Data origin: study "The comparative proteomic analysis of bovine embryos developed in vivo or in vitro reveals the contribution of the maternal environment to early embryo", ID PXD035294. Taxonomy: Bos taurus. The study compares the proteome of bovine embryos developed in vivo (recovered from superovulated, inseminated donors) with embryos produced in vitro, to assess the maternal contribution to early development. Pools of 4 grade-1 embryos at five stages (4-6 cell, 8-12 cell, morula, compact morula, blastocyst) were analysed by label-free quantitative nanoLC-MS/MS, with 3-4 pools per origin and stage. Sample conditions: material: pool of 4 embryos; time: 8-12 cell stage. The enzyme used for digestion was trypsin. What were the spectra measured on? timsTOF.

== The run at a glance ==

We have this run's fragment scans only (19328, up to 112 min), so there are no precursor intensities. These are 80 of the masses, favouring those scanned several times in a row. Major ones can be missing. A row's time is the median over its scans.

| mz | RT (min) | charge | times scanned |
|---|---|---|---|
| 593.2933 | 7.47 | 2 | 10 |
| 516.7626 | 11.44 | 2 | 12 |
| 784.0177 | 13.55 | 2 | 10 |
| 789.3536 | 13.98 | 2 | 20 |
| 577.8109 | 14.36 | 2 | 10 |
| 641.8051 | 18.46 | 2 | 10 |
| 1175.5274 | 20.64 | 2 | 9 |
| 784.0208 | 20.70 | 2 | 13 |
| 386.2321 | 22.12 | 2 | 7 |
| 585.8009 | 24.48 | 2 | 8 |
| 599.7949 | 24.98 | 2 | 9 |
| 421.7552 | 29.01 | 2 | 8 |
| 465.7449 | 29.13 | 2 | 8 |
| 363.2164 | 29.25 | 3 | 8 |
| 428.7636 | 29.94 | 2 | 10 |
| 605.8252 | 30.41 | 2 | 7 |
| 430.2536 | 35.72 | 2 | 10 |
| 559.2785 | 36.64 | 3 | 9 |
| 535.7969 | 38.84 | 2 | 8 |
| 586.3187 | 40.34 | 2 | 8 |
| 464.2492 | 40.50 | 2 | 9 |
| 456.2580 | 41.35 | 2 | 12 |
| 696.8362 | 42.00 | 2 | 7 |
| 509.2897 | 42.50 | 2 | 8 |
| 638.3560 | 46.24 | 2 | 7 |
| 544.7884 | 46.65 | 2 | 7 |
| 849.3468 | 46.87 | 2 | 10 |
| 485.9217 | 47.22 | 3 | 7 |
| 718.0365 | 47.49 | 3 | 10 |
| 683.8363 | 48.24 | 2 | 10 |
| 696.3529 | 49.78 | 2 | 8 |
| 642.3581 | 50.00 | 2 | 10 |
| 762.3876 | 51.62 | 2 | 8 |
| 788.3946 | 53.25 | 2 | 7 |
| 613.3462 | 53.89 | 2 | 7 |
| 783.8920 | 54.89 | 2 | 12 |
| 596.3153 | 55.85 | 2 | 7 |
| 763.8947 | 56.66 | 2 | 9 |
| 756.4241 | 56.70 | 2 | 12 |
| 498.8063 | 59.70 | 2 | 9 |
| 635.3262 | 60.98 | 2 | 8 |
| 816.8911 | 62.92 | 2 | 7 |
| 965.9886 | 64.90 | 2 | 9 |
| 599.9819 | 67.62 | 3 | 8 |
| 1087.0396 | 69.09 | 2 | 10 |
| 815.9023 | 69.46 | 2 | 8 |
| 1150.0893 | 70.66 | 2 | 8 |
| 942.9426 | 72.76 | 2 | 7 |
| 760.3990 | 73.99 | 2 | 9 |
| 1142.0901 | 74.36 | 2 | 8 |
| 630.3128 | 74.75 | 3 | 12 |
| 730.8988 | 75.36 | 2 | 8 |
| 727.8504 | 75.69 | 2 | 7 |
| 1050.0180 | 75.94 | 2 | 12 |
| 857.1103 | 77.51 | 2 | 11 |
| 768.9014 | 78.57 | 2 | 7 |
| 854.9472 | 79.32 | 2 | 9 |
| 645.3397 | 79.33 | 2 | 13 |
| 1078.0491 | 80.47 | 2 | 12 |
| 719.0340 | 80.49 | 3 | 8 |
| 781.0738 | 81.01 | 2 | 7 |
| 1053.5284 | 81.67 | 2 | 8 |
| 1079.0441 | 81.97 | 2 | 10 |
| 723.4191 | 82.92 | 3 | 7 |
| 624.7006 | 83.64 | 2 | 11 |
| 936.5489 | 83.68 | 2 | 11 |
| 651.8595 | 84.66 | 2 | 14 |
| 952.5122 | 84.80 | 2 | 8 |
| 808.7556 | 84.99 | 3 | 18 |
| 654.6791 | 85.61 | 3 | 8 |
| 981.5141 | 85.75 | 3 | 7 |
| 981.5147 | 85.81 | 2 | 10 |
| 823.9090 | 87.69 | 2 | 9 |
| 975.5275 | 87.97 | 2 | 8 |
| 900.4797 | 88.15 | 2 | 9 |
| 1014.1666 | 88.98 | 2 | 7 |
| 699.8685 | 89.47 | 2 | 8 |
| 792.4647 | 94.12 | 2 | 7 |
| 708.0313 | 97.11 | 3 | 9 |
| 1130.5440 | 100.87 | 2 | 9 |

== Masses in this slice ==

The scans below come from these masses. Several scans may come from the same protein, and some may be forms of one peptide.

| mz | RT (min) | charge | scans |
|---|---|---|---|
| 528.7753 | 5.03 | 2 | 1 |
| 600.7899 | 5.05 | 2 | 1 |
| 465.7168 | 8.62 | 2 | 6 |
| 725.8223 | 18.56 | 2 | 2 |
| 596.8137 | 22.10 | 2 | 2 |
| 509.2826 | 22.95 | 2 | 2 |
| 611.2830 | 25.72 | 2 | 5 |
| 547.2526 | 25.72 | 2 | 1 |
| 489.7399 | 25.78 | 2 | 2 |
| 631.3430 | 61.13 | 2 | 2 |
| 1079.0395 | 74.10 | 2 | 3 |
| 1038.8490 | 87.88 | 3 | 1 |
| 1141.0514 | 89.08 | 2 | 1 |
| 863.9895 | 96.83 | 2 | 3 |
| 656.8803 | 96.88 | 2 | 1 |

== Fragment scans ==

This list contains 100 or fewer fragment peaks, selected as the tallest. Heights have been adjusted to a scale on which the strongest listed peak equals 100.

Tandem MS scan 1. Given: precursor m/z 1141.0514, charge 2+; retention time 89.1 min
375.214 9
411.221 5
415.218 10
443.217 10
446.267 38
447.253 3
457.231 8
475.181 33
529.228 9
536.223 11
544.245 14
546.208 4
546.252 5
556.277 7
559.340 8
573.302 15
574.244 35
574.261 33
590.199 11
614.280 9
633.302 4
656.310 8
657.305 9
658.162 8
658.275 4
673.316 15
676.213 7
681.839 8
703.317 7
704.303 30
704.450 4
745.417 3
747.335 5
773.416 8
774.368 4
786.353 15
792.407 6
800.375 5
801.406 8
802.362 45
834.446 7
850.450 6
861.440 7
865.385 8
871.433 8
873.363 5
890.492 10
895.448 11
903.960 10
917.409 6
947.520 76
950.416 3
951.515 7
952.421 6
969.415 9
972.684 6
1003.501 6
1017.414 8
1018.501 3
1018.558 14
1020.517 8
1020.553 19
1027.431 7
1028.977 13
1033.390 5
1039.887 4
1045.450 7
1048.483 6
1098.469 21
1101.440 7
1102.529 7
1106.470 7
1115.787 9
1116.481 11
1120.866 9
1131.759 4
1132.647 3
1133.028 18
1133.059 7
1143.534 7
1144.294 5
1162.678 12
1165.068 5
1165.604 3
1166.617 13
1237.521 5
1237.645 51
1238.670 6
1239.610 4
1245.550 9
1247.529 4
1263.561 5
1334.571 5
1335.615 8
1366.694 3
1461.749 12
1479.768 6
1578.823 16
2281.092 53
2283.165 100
Fragment matches:
446.267  y4
457.231  int DLVE
475.181  b4
559.340  y5
573.302  int PQYLA
574.261  b5
774.368  a7
802.362  b7
895.448  y16-NH3++
903.960  y16++
947.520  y8
951.515  y17-H2O++
1018.558  y9
1027.431  b9-H2O
1045.450  b9
1098.469  b10-H2O
1116.481  b10
1165.604  y10
1245.550  b11-H2O
1263.561  b11
1334.571  b12
1461.749  y13-H2O
1479.768  y13
1578.823  y14
2281.092  parent
Candidates:
#1 DMDLVEVNEAFAPQYLAVEK (confidence 0.99)
Protein: 3-ketoacyl-CoA thiolase, mitochondrial (ACAA2, Q3T0R7)

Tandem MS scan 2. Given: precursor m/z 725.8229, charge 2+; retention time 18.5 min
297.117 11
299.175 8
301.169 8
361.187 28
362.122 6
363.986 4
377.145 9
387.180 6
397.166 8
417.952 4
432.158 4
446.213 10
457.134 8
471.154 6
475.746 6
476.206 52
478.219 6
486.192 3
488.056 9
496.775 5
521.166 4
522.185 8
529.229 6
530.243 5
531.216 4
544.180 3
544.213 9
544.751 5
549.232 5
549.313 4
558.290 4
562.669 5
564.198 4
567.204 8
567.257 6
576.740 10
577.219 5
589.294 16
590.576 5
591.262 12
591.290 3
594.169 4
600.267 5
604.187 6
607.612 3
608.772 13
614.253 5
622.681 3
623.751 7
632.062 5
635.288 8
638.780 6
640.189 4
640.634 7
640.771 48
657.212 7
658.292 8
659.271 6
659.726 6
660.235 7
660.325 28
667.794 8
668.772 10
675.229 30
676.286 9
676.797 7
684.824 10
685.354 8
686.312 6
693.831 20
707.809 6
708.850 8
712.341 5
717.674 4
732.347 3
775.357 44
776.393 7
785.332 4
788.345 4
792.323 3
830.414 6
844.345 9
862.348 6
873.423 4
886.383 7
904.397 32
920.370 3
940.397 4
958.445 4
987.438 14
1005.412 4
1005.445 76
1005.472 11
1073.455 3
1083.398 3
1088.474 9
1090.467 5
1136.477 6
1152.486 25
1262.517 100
Fragment matches:
299.175  b3
361.187  y3
377.145  int QM(ox)T
446.213  b4
476.206  y4
576.740  y10++
589.294  y5
608.772  y11-CH4SO++
640.771  y11++
658.292  b6-H2O
659.271  b6-NH3
660.325  y6
676.286  b6
775.357  y7
844.345  b8-H2O
862.348  b8
886.383  y8-H2O
904.397  y8
987.438  y9-H2O
1005.445  y9
1073.455  b10-NH3
1088.474  y10-CH4SO
1090.467  b10
1152.486  y10
1262.517  y11-H2O
Candidates:
#1 VAQM(ox)TEDAIDGER (confidence 0.99)
Protein: Complement C3 (C3, Q2UVX4)

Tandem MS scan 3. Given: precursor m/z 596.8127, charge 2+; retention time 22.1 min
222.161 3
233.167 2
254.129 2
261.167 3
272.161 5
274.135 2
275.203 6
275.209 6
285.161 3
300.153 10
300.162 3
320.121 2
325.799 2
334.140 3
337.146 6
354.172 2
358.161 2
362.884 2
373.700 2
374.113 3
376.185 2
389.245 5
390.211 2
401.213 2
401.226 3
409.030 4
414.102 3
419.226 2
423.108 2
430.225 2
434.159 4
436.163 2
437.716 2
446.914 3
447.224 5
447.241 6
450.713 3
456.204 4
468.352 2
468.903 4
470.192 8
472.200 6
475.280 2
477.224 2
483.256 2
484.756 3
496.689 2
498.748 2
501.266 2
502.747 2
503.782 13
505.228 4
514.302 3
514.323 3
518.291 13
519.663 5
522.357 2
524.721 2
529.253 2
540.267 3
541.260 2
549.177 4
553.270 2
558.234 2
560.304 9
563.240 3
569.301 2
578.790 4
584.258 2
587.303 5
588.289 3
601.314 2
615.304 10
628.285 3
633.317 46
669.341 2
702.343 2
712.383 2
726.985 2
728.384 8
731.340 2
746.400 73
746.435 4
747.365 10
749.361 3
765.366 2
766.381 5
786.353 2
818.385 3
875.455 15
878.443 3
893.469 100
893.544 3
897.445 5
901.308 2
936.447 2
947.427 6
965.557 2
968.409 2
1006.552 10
Fragment matches:
272.161  a3
275.209  y2
300.153  b3
358.161  int LDE
373.700  y6++
376.185  int FLD
389.245  y3
419.226  a4
447.224  b4
447.241  y7++
472.200  int LDEN
501.266  y4-NH3
503.782  y8++
505.228  int FLDE
518.291  y4
560.304  b5
615.304  y5-H2O
633.317  y5
728.384  y6-H2O
746.400  y6
786.353  b7-H2O
875.455  y7-H2O
893.469  y7
1006.552  y8
Candidates:
#1 GEIFLDENKK (confidence 0.99)
Protein: Peroxiredoxin-like 2A (PRXL2A, Q3ZBK2)

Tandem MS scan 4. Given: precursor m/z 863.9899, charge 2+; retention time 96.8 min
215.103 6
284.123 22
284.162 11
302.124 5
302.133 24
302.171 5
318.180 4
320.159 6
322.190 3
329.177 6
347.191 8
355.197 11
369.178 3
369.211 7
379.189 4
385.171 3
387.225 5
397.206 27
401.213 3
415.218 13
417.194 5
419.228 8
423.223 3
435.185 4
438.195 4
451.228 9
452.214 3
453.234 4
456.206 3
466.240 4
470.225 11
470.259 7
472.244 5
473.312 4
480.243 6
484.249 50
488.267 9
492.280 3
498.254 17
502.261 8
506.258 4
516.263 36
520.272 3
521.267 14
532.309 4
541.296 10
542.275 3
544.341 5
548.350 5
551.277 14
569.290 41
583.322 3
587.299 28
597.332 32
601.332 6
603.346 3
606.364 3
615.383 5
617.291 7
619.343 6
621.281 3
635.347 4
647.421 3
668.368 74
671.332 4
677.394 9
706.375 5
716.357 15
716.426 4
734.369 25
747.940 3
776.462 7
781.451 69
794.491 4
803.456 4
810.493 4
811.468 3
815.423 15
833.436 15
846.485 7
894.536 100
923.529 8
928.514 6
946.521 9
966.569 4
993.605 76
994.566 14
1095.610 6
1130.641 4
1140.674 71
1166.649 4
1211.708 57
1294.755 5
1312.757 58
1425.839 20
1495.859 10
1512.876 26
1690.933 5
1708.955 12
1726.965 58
Fragment matches:
215.103  b2
284.123  b3-H2O
302.133  b3
302.171  int SLT
318.180  int AFV
320.159  int TAF
329.177  y3-H2O
347.191  y3
387.225  a4
397.206  b4-H2O
415.218  b4
419.228  int TAFV
451.228  int ALHE
466.240  y4-H2O
473.312  int FVLI
484.249  y4
488.267  a5
498.254  b5-H2O
516.263  b5
569.290  b6-H2O
587.299  b6
597.332  y5
606.364  y11++
668.368  y6
706.375  a7
716.357  b7-H2O
734.369  b7
747.940  y14-H2O++
781.451  y7
815.423  b8-H2O
833.436  b8
894.536  y8
928.514  b9-H2O
946.521  b9
993.605  y9
1130.641  b11
1140.674  y10
1211.708  y11
1294.755  y12-H2O
1312.757  y12
1425.839  y13
1512.876  y14
1726.965  parent
Candidates:
#1 DVSLTAFVLIALHEAK (confidence 0.99)
Protein: Complement C3 (C3, Q2UVX4)

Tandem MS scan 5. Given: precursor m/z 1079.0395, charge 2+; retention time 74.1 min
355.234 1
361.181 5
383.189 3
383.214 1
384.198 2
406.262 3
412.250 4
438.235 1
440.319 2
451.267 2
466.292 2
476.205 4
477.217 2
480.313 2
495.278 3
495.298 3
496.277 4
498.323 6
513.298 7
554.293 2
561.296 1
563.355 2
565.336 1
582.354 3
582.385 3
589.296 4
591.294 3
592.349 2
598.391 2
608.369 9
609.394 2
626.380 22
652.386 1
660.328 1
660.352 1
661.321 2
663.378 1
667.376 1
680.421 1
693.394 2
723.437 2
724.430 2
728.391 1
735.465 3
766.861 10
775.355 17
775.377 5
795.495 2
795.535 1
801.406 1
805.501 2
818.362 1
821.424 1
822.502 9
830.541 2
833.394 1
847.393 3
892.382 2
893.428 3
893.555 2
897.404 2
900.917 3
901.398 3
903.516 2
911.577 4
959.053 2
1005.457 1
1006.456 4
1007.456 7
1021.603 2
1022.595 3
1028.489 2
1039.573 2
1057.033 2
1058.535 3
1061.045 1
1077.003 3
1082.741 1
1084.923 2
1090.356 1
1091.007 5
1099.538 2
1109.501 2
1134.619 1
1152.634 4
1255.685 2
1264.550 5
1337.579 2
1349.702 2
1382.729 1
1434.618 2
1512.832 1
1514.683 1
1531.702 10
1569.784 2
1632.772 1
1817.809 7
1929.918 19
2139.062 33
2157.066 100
Compared with scan 2, the neutral mass is about 706.43 Da heavier. Shared peaks include that scan's y3, y4, y5, y6, y7 and y9. Moved by the same mass: scan 2's b4 to 1152.634 (b11 here), b6 to 1382.729 (b13 here).
Fragment matches:
355.234  int LLQ
361.181  y3
412.250  int LLQG
476.205  y4
589.296  y5
598.391  a6
608.369  b6-H2O
626.380  b6
660.328  y6
723.437  b7
775.355  y7
822.502  b8
893.555  b9
900.917  y17-NH3++
1005.457  y9
1021.603  b10
1134.619  b11-H2O
1152.634  b11
1264.550  y11
1382.729  b13
1514.683  y14-NH3
1531.702  y14
1632.772  y15
1817.809  y17
2157.066  parent
Candidates:
#1 ILLQGTPVAQMTEDAIDGER (confidence 0.99)
Protein: Complement C3 (C3, Q2UVX4)

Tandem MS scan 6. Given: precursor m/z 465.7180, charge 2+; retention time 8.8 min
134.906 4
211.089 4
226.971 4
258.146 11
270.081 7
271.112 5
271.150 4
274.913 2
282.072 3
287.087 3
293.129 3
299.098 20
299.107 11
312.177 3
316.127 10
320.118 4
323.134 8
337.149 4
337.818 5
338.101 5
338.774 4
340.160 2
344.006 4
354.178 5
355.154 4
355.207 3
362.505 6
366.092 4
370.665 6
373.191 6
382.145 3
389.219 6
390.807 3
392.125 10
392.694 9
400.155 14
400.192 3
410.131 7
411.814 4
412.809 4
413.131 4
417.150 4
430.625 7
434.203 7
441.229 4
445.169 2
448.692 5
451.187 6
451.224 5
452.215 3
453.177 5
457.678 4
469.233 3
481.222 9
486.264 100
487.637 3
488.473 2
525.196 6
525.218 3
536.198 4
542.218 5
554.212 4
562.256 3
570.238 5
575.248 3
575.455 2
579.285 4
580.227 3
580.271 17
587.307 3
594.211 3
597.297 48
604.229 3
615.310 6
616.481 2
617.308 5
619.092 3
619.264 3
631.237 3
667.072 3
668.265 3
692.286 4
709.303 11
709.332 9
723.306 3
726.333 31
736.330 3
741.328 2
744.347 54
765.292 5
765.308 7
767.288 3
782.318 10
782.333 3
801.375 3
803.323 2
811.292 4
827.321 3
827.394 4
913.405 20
Fragment matches:
258.146  y2-NH3
316.127  b2
340.160  int PNQ
445.169  b3
469.233  y4-NH3
486.264  y4
542.218  b4
597.297  y5-H2O
615.310  y5
726.333  y6-H2O
744.347  y6
767.288  b6-NH3
Candidates:
#1 WEEPNQK (confidence 0.98)
Protein: Complement C3 (C3, Q2UVX4)

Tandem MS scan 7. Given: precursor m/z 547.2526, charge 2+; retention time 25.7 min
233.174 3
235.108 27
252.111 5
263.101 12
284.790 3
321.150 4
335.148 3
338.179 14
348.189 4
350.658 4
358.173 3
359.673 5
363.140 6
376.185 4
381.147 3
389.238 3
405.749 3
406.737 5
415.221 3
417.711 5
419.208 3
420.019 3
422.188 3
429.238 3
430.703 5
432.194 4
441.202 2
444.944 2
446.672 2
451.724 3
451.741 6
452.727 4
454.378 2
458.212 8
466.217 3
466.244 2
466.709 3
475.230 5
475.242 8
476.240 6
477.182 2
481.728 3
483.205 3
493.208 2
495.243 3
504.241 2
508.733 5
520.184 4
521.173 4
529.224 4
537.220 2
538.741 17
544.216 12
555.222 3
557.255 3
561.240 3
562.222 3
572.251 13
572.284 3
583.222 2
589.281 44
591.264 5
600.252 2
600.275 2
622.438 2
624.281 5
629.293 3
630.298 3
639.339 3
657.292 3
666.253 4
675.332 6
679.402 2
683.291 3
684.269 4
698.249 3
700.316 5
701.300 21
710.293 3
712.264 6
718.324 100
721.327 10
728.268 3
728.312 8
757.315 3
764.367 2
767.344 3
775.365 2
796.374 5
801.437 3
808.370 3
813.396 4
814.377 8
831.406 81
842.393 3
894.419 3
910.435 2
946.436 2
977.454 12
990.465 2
Fragment matches:
235.108  a2
263.101  b2
338.179  y2
348.189  a3
350.658  y5-H2O++
358.173  b3-H2O
363.140  int ENH-H2O
376.185  b3
381.147  int ENH
458.212  y3-NH3
475.242  y3
504.241  int FLEN
538.741  parent-NH3++
544.216  int ENHY
572.251  y4-NH3
589.281  y4
700.316  y5-H2O
701.300  y5-NH3
718.324  y5
813.396  y6-H2O
814.377  y6-NH3
831.406  y6
Candidates:
#1 DFLENHYR (confidence 0.99)
Protein: Complement C3 (C3, Q2UVX4)

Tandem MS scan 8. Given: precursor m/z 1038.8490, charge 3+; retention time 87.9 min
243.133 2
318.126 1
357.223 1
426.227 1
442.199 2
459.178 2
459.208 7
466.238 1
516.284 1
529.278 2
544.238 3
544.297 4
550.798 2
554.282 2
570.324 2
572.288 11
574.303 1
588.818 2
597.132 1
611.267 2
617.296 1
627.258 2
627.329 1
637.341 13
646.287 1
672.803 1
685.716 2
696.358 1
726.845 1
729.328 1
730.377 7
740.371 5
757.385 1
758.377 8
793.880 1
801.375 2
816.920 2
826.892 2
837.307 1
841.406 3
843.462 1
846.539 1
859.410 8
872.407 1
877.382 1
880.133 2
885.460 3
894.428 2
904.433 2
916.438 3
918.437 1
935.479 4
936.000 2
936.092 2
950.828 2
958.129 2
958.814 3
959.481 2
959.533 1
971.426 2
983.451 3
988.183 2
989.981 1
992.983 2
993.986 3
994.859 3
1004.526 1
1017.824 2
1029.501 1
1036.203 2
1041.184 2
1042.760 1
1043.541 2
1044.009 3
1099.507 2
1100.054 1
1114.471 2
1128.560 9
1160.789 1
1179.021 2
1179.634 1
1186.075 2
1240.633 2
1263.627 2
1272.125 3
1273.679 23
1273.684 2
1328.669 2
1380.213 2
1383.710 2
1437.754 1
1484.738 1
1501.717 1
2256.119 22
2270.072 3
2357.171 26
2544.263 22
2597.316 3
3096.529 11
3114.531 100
Fragment matches:
243.133  b2
318.126  int TDT
459.208  b4
466.238  int THVQ
544.297  a5
554.282  b5-H2O
572.288  b5
588.818  y11++
637.341  y12++
730.377  a6
740.371  b6-H2O
758.377  b6
841.406  b7-H2O
859.410  b7
916.438  b8
935.479  y17++
992.983  y18++
1029.501  b9
1100.054  y20++
1128.560  y21++
1186.075  b21++
1263.627  y23-NH3++
1272.125  y23++
1273.684  y12
1328.669  y24++
1484.738  b27++
2256.119  y21
2270.072  b20
2357.171  y22
3114.531  parent
Candidates:
#1 LEDTLWTGLTDTHVQMPM(ox)AITAENLAVK (confidence 0.90)
Protein: 3-ketoacyl-CoA thiolase, mitochondrial (ACAA2, Q3T0R7)

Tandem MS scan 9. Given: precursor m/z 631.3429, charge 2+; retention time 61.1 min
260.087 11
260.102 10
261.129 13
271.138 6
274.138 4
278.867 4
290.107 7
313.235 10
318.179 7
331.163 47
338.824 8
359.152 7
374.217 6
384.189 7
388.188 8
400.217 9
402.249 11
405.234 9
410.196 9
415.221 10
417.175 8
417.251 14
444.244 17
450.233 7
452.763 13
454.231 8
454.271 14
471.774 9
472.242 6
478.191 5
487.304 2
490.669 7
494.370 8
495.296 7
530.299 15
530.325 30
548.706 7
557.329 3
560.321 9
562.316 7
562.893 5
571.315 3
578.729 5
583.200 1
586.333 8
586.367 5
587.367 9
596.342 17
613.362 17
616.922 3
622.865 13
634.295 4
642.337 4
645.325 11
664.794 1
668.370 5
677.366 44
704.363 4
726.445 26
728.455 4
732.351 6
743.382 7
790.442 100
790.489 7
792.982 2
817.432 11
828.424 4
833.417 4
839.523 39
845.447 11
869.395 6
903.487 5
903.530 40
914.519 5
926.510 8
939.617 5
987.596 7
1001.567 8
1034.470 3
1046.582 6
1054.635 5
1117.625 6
Fragment matches:
260.087  b3
271.138  int VGN
318.179  y3
331.163  a4
359.152  b4
400.217  y4-NH3
417.251  y4
444.244  a5
454.231  b5-H2O
472.242  b5
530.325  y5
613.362  y6-CH4SO
677.366  y6
704.363  a7
726.445  y7-CH4SO
732.351  b7
790.442  y7
845.447  b8
903.530  y8
926.510  b9-H2O
1117.625  y10
Candidates:
#1 GSDVIIM(ox)LVGNK (confidence 0.99)
Protein: Ras-related protein Rab-6B (RAB6B, A6QR46)

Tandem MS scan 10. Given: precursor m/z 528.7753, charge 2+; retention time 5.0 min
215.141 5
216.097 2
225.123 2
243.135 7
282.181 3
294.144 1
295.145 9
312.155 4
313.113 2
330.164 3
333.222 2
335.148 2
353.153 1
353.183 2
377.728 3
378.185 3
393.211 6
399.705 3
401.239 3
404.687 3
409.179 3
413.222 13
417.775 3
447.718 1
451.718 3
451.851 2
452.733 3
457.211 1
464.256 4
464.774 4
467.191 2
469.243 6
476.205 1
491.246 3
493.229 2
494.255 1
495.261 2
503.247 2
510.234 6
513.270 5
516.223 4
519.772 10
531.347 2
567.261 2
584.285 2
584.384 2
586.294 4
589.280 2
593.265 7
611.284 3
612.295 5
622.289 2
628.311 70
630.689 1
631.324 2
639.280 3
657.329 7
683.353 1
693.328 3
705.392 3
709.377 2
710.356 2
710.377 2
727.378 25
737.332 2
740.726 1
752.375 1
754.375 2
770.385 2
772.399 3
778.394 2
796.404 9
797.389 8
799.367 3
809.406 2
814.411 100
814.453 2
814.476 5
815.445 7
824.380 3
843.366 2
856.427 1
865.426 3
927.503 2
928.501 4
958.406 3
Fragment matches:
215.141  a2
216.097  int TN
225.123  b2-H2O
243.135  b2
295.145  y2-NH3
312.155  b3-H2O
330.164  b3
353.153  int NTH
401.239  int ISVT
413.222  y3
464.256  y8++
510.234  y4-NH3
519.772  parent-H2O++
611.284  y5-NH3
628.311  y5
709.377  y6-H2O
710.356  y6-NH3
727.378  y6
796.404  y7-H2O
797.389  y7-NH3
814.411  y7
927.503  y8
Candidates:
#1 EISVTNTHR (confidence 0.99)
Protein: Protein AMBP (AMBP, P00978)

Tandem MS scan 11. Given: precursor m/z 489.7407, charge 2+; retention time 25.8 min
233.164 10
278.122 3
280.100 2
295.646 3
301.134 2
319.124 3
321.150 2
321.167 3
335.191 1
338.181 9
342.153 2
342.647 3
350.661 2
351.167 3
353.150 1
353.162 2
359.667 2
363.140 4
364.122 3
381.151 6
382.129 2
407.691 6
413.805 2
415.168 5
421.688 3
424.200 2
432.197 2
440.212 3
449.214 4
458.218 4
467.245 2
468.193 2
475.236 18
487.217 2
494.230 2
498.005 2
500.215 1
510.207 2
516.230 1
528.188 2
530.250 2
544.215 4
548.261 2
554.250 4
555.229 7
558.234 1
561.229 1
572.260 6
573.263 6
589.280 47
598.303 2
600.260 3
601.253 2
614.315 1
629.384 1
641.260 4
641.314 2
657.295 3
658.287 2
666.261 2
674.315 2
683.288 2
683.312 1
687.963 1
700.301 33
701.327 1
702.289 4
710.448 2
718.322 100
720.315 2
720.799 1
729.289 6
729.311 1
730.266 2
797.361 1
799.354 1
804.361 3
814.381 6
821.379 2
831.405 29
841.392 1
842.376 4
Compared with scan 7, the neutral mass is about 115.02 Da lighter. Shared peaks include that scan's y2, y3, y4, y5 and y6.
Fragment matches:
233.164  a2
321.150  b5++
338.181  y2
350.661  y5-H2O++
359.667  y5++
363.140  int ENH-H2O
381.151  int ENH
407.691  y6-NH3++
415.168  int NHY
458.218  y3-NH3
475.236  y3
487.217  b4-NH3
494.230  int LENH
544.215  int ENHY
572.260  y4-NH3
589.280  y4
700.301  y5-H2O
718.322  y5
804.361  b6
814.381  y6-NH3
831.405  y6
Candidates:
#1 FLENHYR (confidence 0.99)
Protein: Complement C3 (C3, Q2UVX4)

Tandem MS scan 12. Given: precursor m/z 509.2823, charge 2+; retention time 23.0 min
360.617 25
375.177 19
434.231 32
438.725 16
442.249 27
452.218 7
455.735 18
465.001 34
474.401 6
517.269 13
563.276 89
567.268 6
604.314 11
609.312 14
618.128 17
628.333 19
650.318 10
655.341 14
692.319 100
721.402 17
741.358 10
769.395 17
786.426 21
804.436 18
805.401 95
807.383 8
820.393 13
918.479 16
Fragment matches:
434.231  y4
563.276  y5
692.319  y6
805.401  y7
918.479  y8
Candidates:
#1 VLLEESTAR (confidence 0.99)
Protein: Ubiquitin-like protein 4A (UBL4A, Q3SZ34)

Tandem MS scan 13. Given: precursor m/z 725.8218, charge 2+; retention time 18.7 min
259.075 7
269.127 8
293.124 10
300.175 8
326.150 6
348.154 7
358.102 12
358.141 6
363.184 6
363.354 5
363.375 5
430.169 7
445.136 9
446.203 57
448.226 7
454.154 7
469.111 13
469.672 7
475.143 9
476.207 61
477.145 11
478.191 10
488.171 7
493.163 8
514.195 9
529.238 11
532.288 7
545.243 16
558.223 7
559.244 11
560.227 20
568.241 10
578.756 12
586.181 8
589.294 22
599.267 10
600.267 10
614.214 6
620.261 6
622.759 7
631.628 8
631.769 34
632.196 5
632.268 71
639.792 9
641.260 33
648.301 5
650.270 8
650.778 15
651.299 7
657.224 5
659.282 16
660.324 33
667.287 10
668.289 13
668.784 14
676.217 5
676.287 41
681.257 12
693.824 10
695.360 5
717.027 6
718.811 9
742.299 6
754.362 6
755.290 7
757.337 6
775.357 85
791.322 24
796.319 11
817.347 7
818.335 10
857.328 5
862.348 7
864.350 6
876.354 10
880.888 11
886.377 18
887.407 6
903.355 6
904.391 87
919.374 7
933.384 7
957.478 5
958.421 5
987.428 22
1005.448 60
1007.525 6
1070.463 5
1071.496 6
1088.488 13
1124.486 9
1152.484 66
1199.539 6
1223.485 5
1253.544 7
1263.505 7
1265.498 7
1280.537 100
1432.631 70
Same precursor as scan 2 and at about the same time. Shared peaks include that scan's b8, y4, y5, y6, y7, y8, y9 and y10.
Fragment matches:
446.203  b4
476.207  y4
529.238  b5-H2O
568.241  y10-NH3++
589.294  y5
631.769  y11-H2O++
632.268  y11-NH3++
648.301  a6
659.282  b6-NH3
660.324  y6
667.287  y12-H2O++
676.287  b6
693.824  parent-CH4SO++
757.337  y7-H2O
775.357  y7
791.322  b7
862.348  b8
886.377  y8-H2O
904.391  y8
958.421  b9-NH3
987.428  y9-H2O
1005.448  y9
1152.484  y10
1263.505  y11-NH3
1280.537  y11
Candidates:
#1 VAQM(ox)TEDAIDGER (confidence 0.99)
Protein: Complement C3 (C3, Q2UVX4)

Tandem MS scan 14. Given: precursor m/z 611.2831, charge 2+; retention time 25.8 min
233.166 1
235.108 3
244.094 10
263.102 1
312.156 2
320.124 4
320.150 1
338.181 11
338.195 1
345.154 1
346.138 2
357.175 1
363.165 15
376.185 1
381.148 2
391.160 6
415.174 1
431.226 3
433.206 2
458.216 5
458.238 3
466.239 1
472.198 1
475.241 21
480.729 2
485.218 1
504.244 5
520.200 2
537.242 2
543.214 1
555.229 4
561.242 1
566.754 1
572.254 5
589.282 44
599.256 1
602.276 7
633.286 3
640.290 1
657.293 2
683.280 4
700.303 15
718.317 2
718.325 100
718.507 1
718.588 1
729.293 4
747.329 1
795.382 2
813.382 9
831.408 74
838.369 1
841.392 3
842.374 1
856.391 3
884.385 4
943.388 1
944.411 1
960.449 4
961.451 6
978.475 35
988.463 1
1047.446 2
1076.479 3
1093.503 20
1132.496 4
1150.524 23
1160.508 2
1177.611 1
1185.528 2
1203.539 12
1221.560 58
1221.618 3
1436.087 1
Against scan 7, this peptide measures about 128.06 Da heavier. The peaks in common include that scan's y2, y3, y4, y5 and y6. Shifted by that mass: that scan's b2 to 391.160 (b4 here), b3 to 504.244 (b5 here).
Fragment matches:
235.108  int DF-CO
244.094  b3
263.102  int DF
320.124  int GDF
338.181  y2
357.175  int LEN
363.165  a4
376.185  int DFL
381.148  int ENH
391.160  b4
415.174  int NHY
433.206  int GDFL
458.216  y3-NH3
475.241  y3
504.244  b5
572.254  y4-NH3
589.282  y4
602.276  parent-H2O++
633.286  b6
718.325  y5
747.329  b7
831.408  y6
856.391  a8
884.385  b8
961.451  y7-NH3
978.475  y7
1047.446  b9
1076.479  y8-NH3
1093.503  y8
1150.524  y9
1221.560  parent
Candidates:
#1 AGDFLENHYR (confidence 0.99)
Protein: Complement C3 (C3, Q2UVX4)

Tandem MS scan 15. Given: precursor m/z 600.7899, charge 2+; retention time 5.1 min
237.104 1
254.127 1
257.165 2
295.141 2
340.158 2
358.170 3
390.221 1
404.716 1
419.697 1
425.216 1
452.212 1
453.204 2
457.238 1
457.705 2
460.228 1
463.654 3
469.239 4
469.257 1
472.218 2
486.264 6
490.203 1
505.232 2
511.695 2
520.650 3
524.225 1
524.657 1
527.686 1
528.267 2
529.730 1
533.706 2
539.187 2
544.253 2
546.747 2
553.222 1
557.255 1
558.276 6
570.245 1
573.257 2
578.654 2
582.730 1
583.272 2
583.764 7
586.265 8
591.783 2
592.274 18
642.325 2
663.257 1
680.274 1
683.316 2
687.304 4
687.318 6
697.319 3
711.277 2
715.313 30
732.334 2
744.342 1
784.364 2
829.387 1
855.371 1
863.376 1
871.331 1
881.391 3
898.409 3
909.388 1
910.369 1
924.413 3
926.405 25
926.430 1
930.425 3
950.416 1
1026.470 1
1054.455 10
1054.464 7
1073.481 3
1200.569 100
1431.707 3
Against scan 6, the neutral mass is about 270.14 Da heavier. Recurring here: scan 6's y4 and y6. Shifted by that mass: scan 6's b2 to 586.265 (b4 here), b3 to 715.313 (b5 here).
Fragment matches:
254.127  b2-NH3
340.158  int PNQ
469.239  y4-NH3
486.264  y4
558.276  a4
586.265  b4
591.783  parent-H2O++
592.274  parent-NH3++
687.318  a5
715.313  b5
744.342  y6
898.409  a7
909.388  b7-NH3
926.405  b7
930.425  y7
1026.470  a8
1054.464  b8
1200.569  parent
Candidates:
#1 NRWEEPNQK (confidence 0.99)
Protein: Complement C3 (C3, Q2UVX4)

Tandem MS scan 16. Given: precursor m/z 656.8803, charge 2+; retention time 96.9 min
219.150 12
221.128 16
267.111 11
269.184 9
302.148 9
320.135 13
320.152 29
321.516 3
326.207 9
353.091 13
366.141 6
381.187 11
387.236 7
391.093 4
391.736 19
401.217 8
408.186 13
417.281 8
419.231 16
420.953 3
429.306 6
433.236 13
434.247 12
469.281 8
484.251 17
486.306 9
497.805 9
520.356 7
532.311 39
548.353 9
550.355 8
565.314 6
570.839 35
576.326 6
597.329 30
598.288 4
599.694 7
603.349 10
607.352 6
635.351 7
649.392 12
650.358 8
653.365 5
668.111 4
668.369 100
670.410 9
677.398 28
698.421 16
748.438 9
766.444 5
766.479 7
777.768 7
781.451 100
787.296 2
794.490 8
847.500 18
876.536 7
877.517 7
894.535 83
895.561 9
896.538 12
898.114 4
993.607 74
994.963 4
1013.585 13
Relative to scan 4, the neutral mass is about 414.22 Da lighter. Recurring here: that scan's y4, y5, y6, y7, y8 and y9. Moved by the same mass: that scan's b9 to 532.311 (b5 here).
Fragment matches:
302.148  b3-H2O
401.217  b4-H2O
419.231  b4
484.251  y4
532.311  b5
570.839  y10++
597.329  y5
650.358  y6-H2O
668.369  y6
698.421  b7-H2O
781.451  y7
876.536  y8-H2O
877.517  y8-NH3
894.535  y8
993.607  y9
Candidates:
#1 TAFVLIALHEAK (confidence 0.99)
Protein: Complement C3 (C3, Q2UVX4)

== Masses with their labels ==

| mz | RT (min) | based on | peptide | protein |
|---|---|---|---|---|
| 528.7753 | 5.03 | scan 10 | EISVTNTHR | AMBP |
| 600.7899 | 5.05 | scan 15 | NRWEEPNQK | C3 |
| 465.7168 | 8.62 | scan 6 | WEEPNQK | C3 |
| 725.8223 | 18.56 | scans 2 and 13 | VAQM(ox)TEDAIDGER | C3 |
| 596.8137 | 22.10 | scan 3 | GEIFLDENKK | PRXL2A |
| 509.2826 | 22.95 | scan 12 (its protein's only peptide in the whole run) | VLLEESTAR | UBL4A (rests on one peptide) |
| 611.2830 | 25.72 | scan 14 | AGDFLENHYR | C3 |
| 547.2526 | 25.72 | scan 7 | DFLENHYR | C3 |
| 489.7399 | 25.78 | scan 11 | FLENHYR | C3 |
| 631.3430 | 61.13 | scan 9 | GSDVIIM(ox)LVGNK | RAB6B |
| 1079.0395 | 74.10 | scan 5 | ILLQGTPVAQMTEDAIDGER | C3 |
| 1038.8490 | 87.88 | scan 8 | LEDTLWTGLTDTHVQMPM(ox)AITAENLAVK | ACAA2 |
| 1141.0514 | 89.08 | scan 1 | DMDLVEVNEAFAPQYLAVEK | ACAA2 |
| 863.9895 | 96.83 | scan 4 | DVSLTAFVLIALHEAK | C3 |
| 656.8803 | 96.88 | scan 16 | TAFVLIALHEAK | C3 |

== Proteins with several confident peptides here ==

- Scans 1 and 8: 2 peptides of 3-ketoacyl-CoA thiolase, mitochondrial (ACAA2, Q3T0R7). These scans cover residues 144-171 and 313-332 of its 397 residues.
- Scans 2, 4, 5, 6, 7, 11, 13, 14, 15 and 16: 9 peptides of Complement C3 (C3, Q2UVX4). These scans cover residues 979-998, 1139-1154, 1171-1180 and 1217-1225 of its 1661 residues.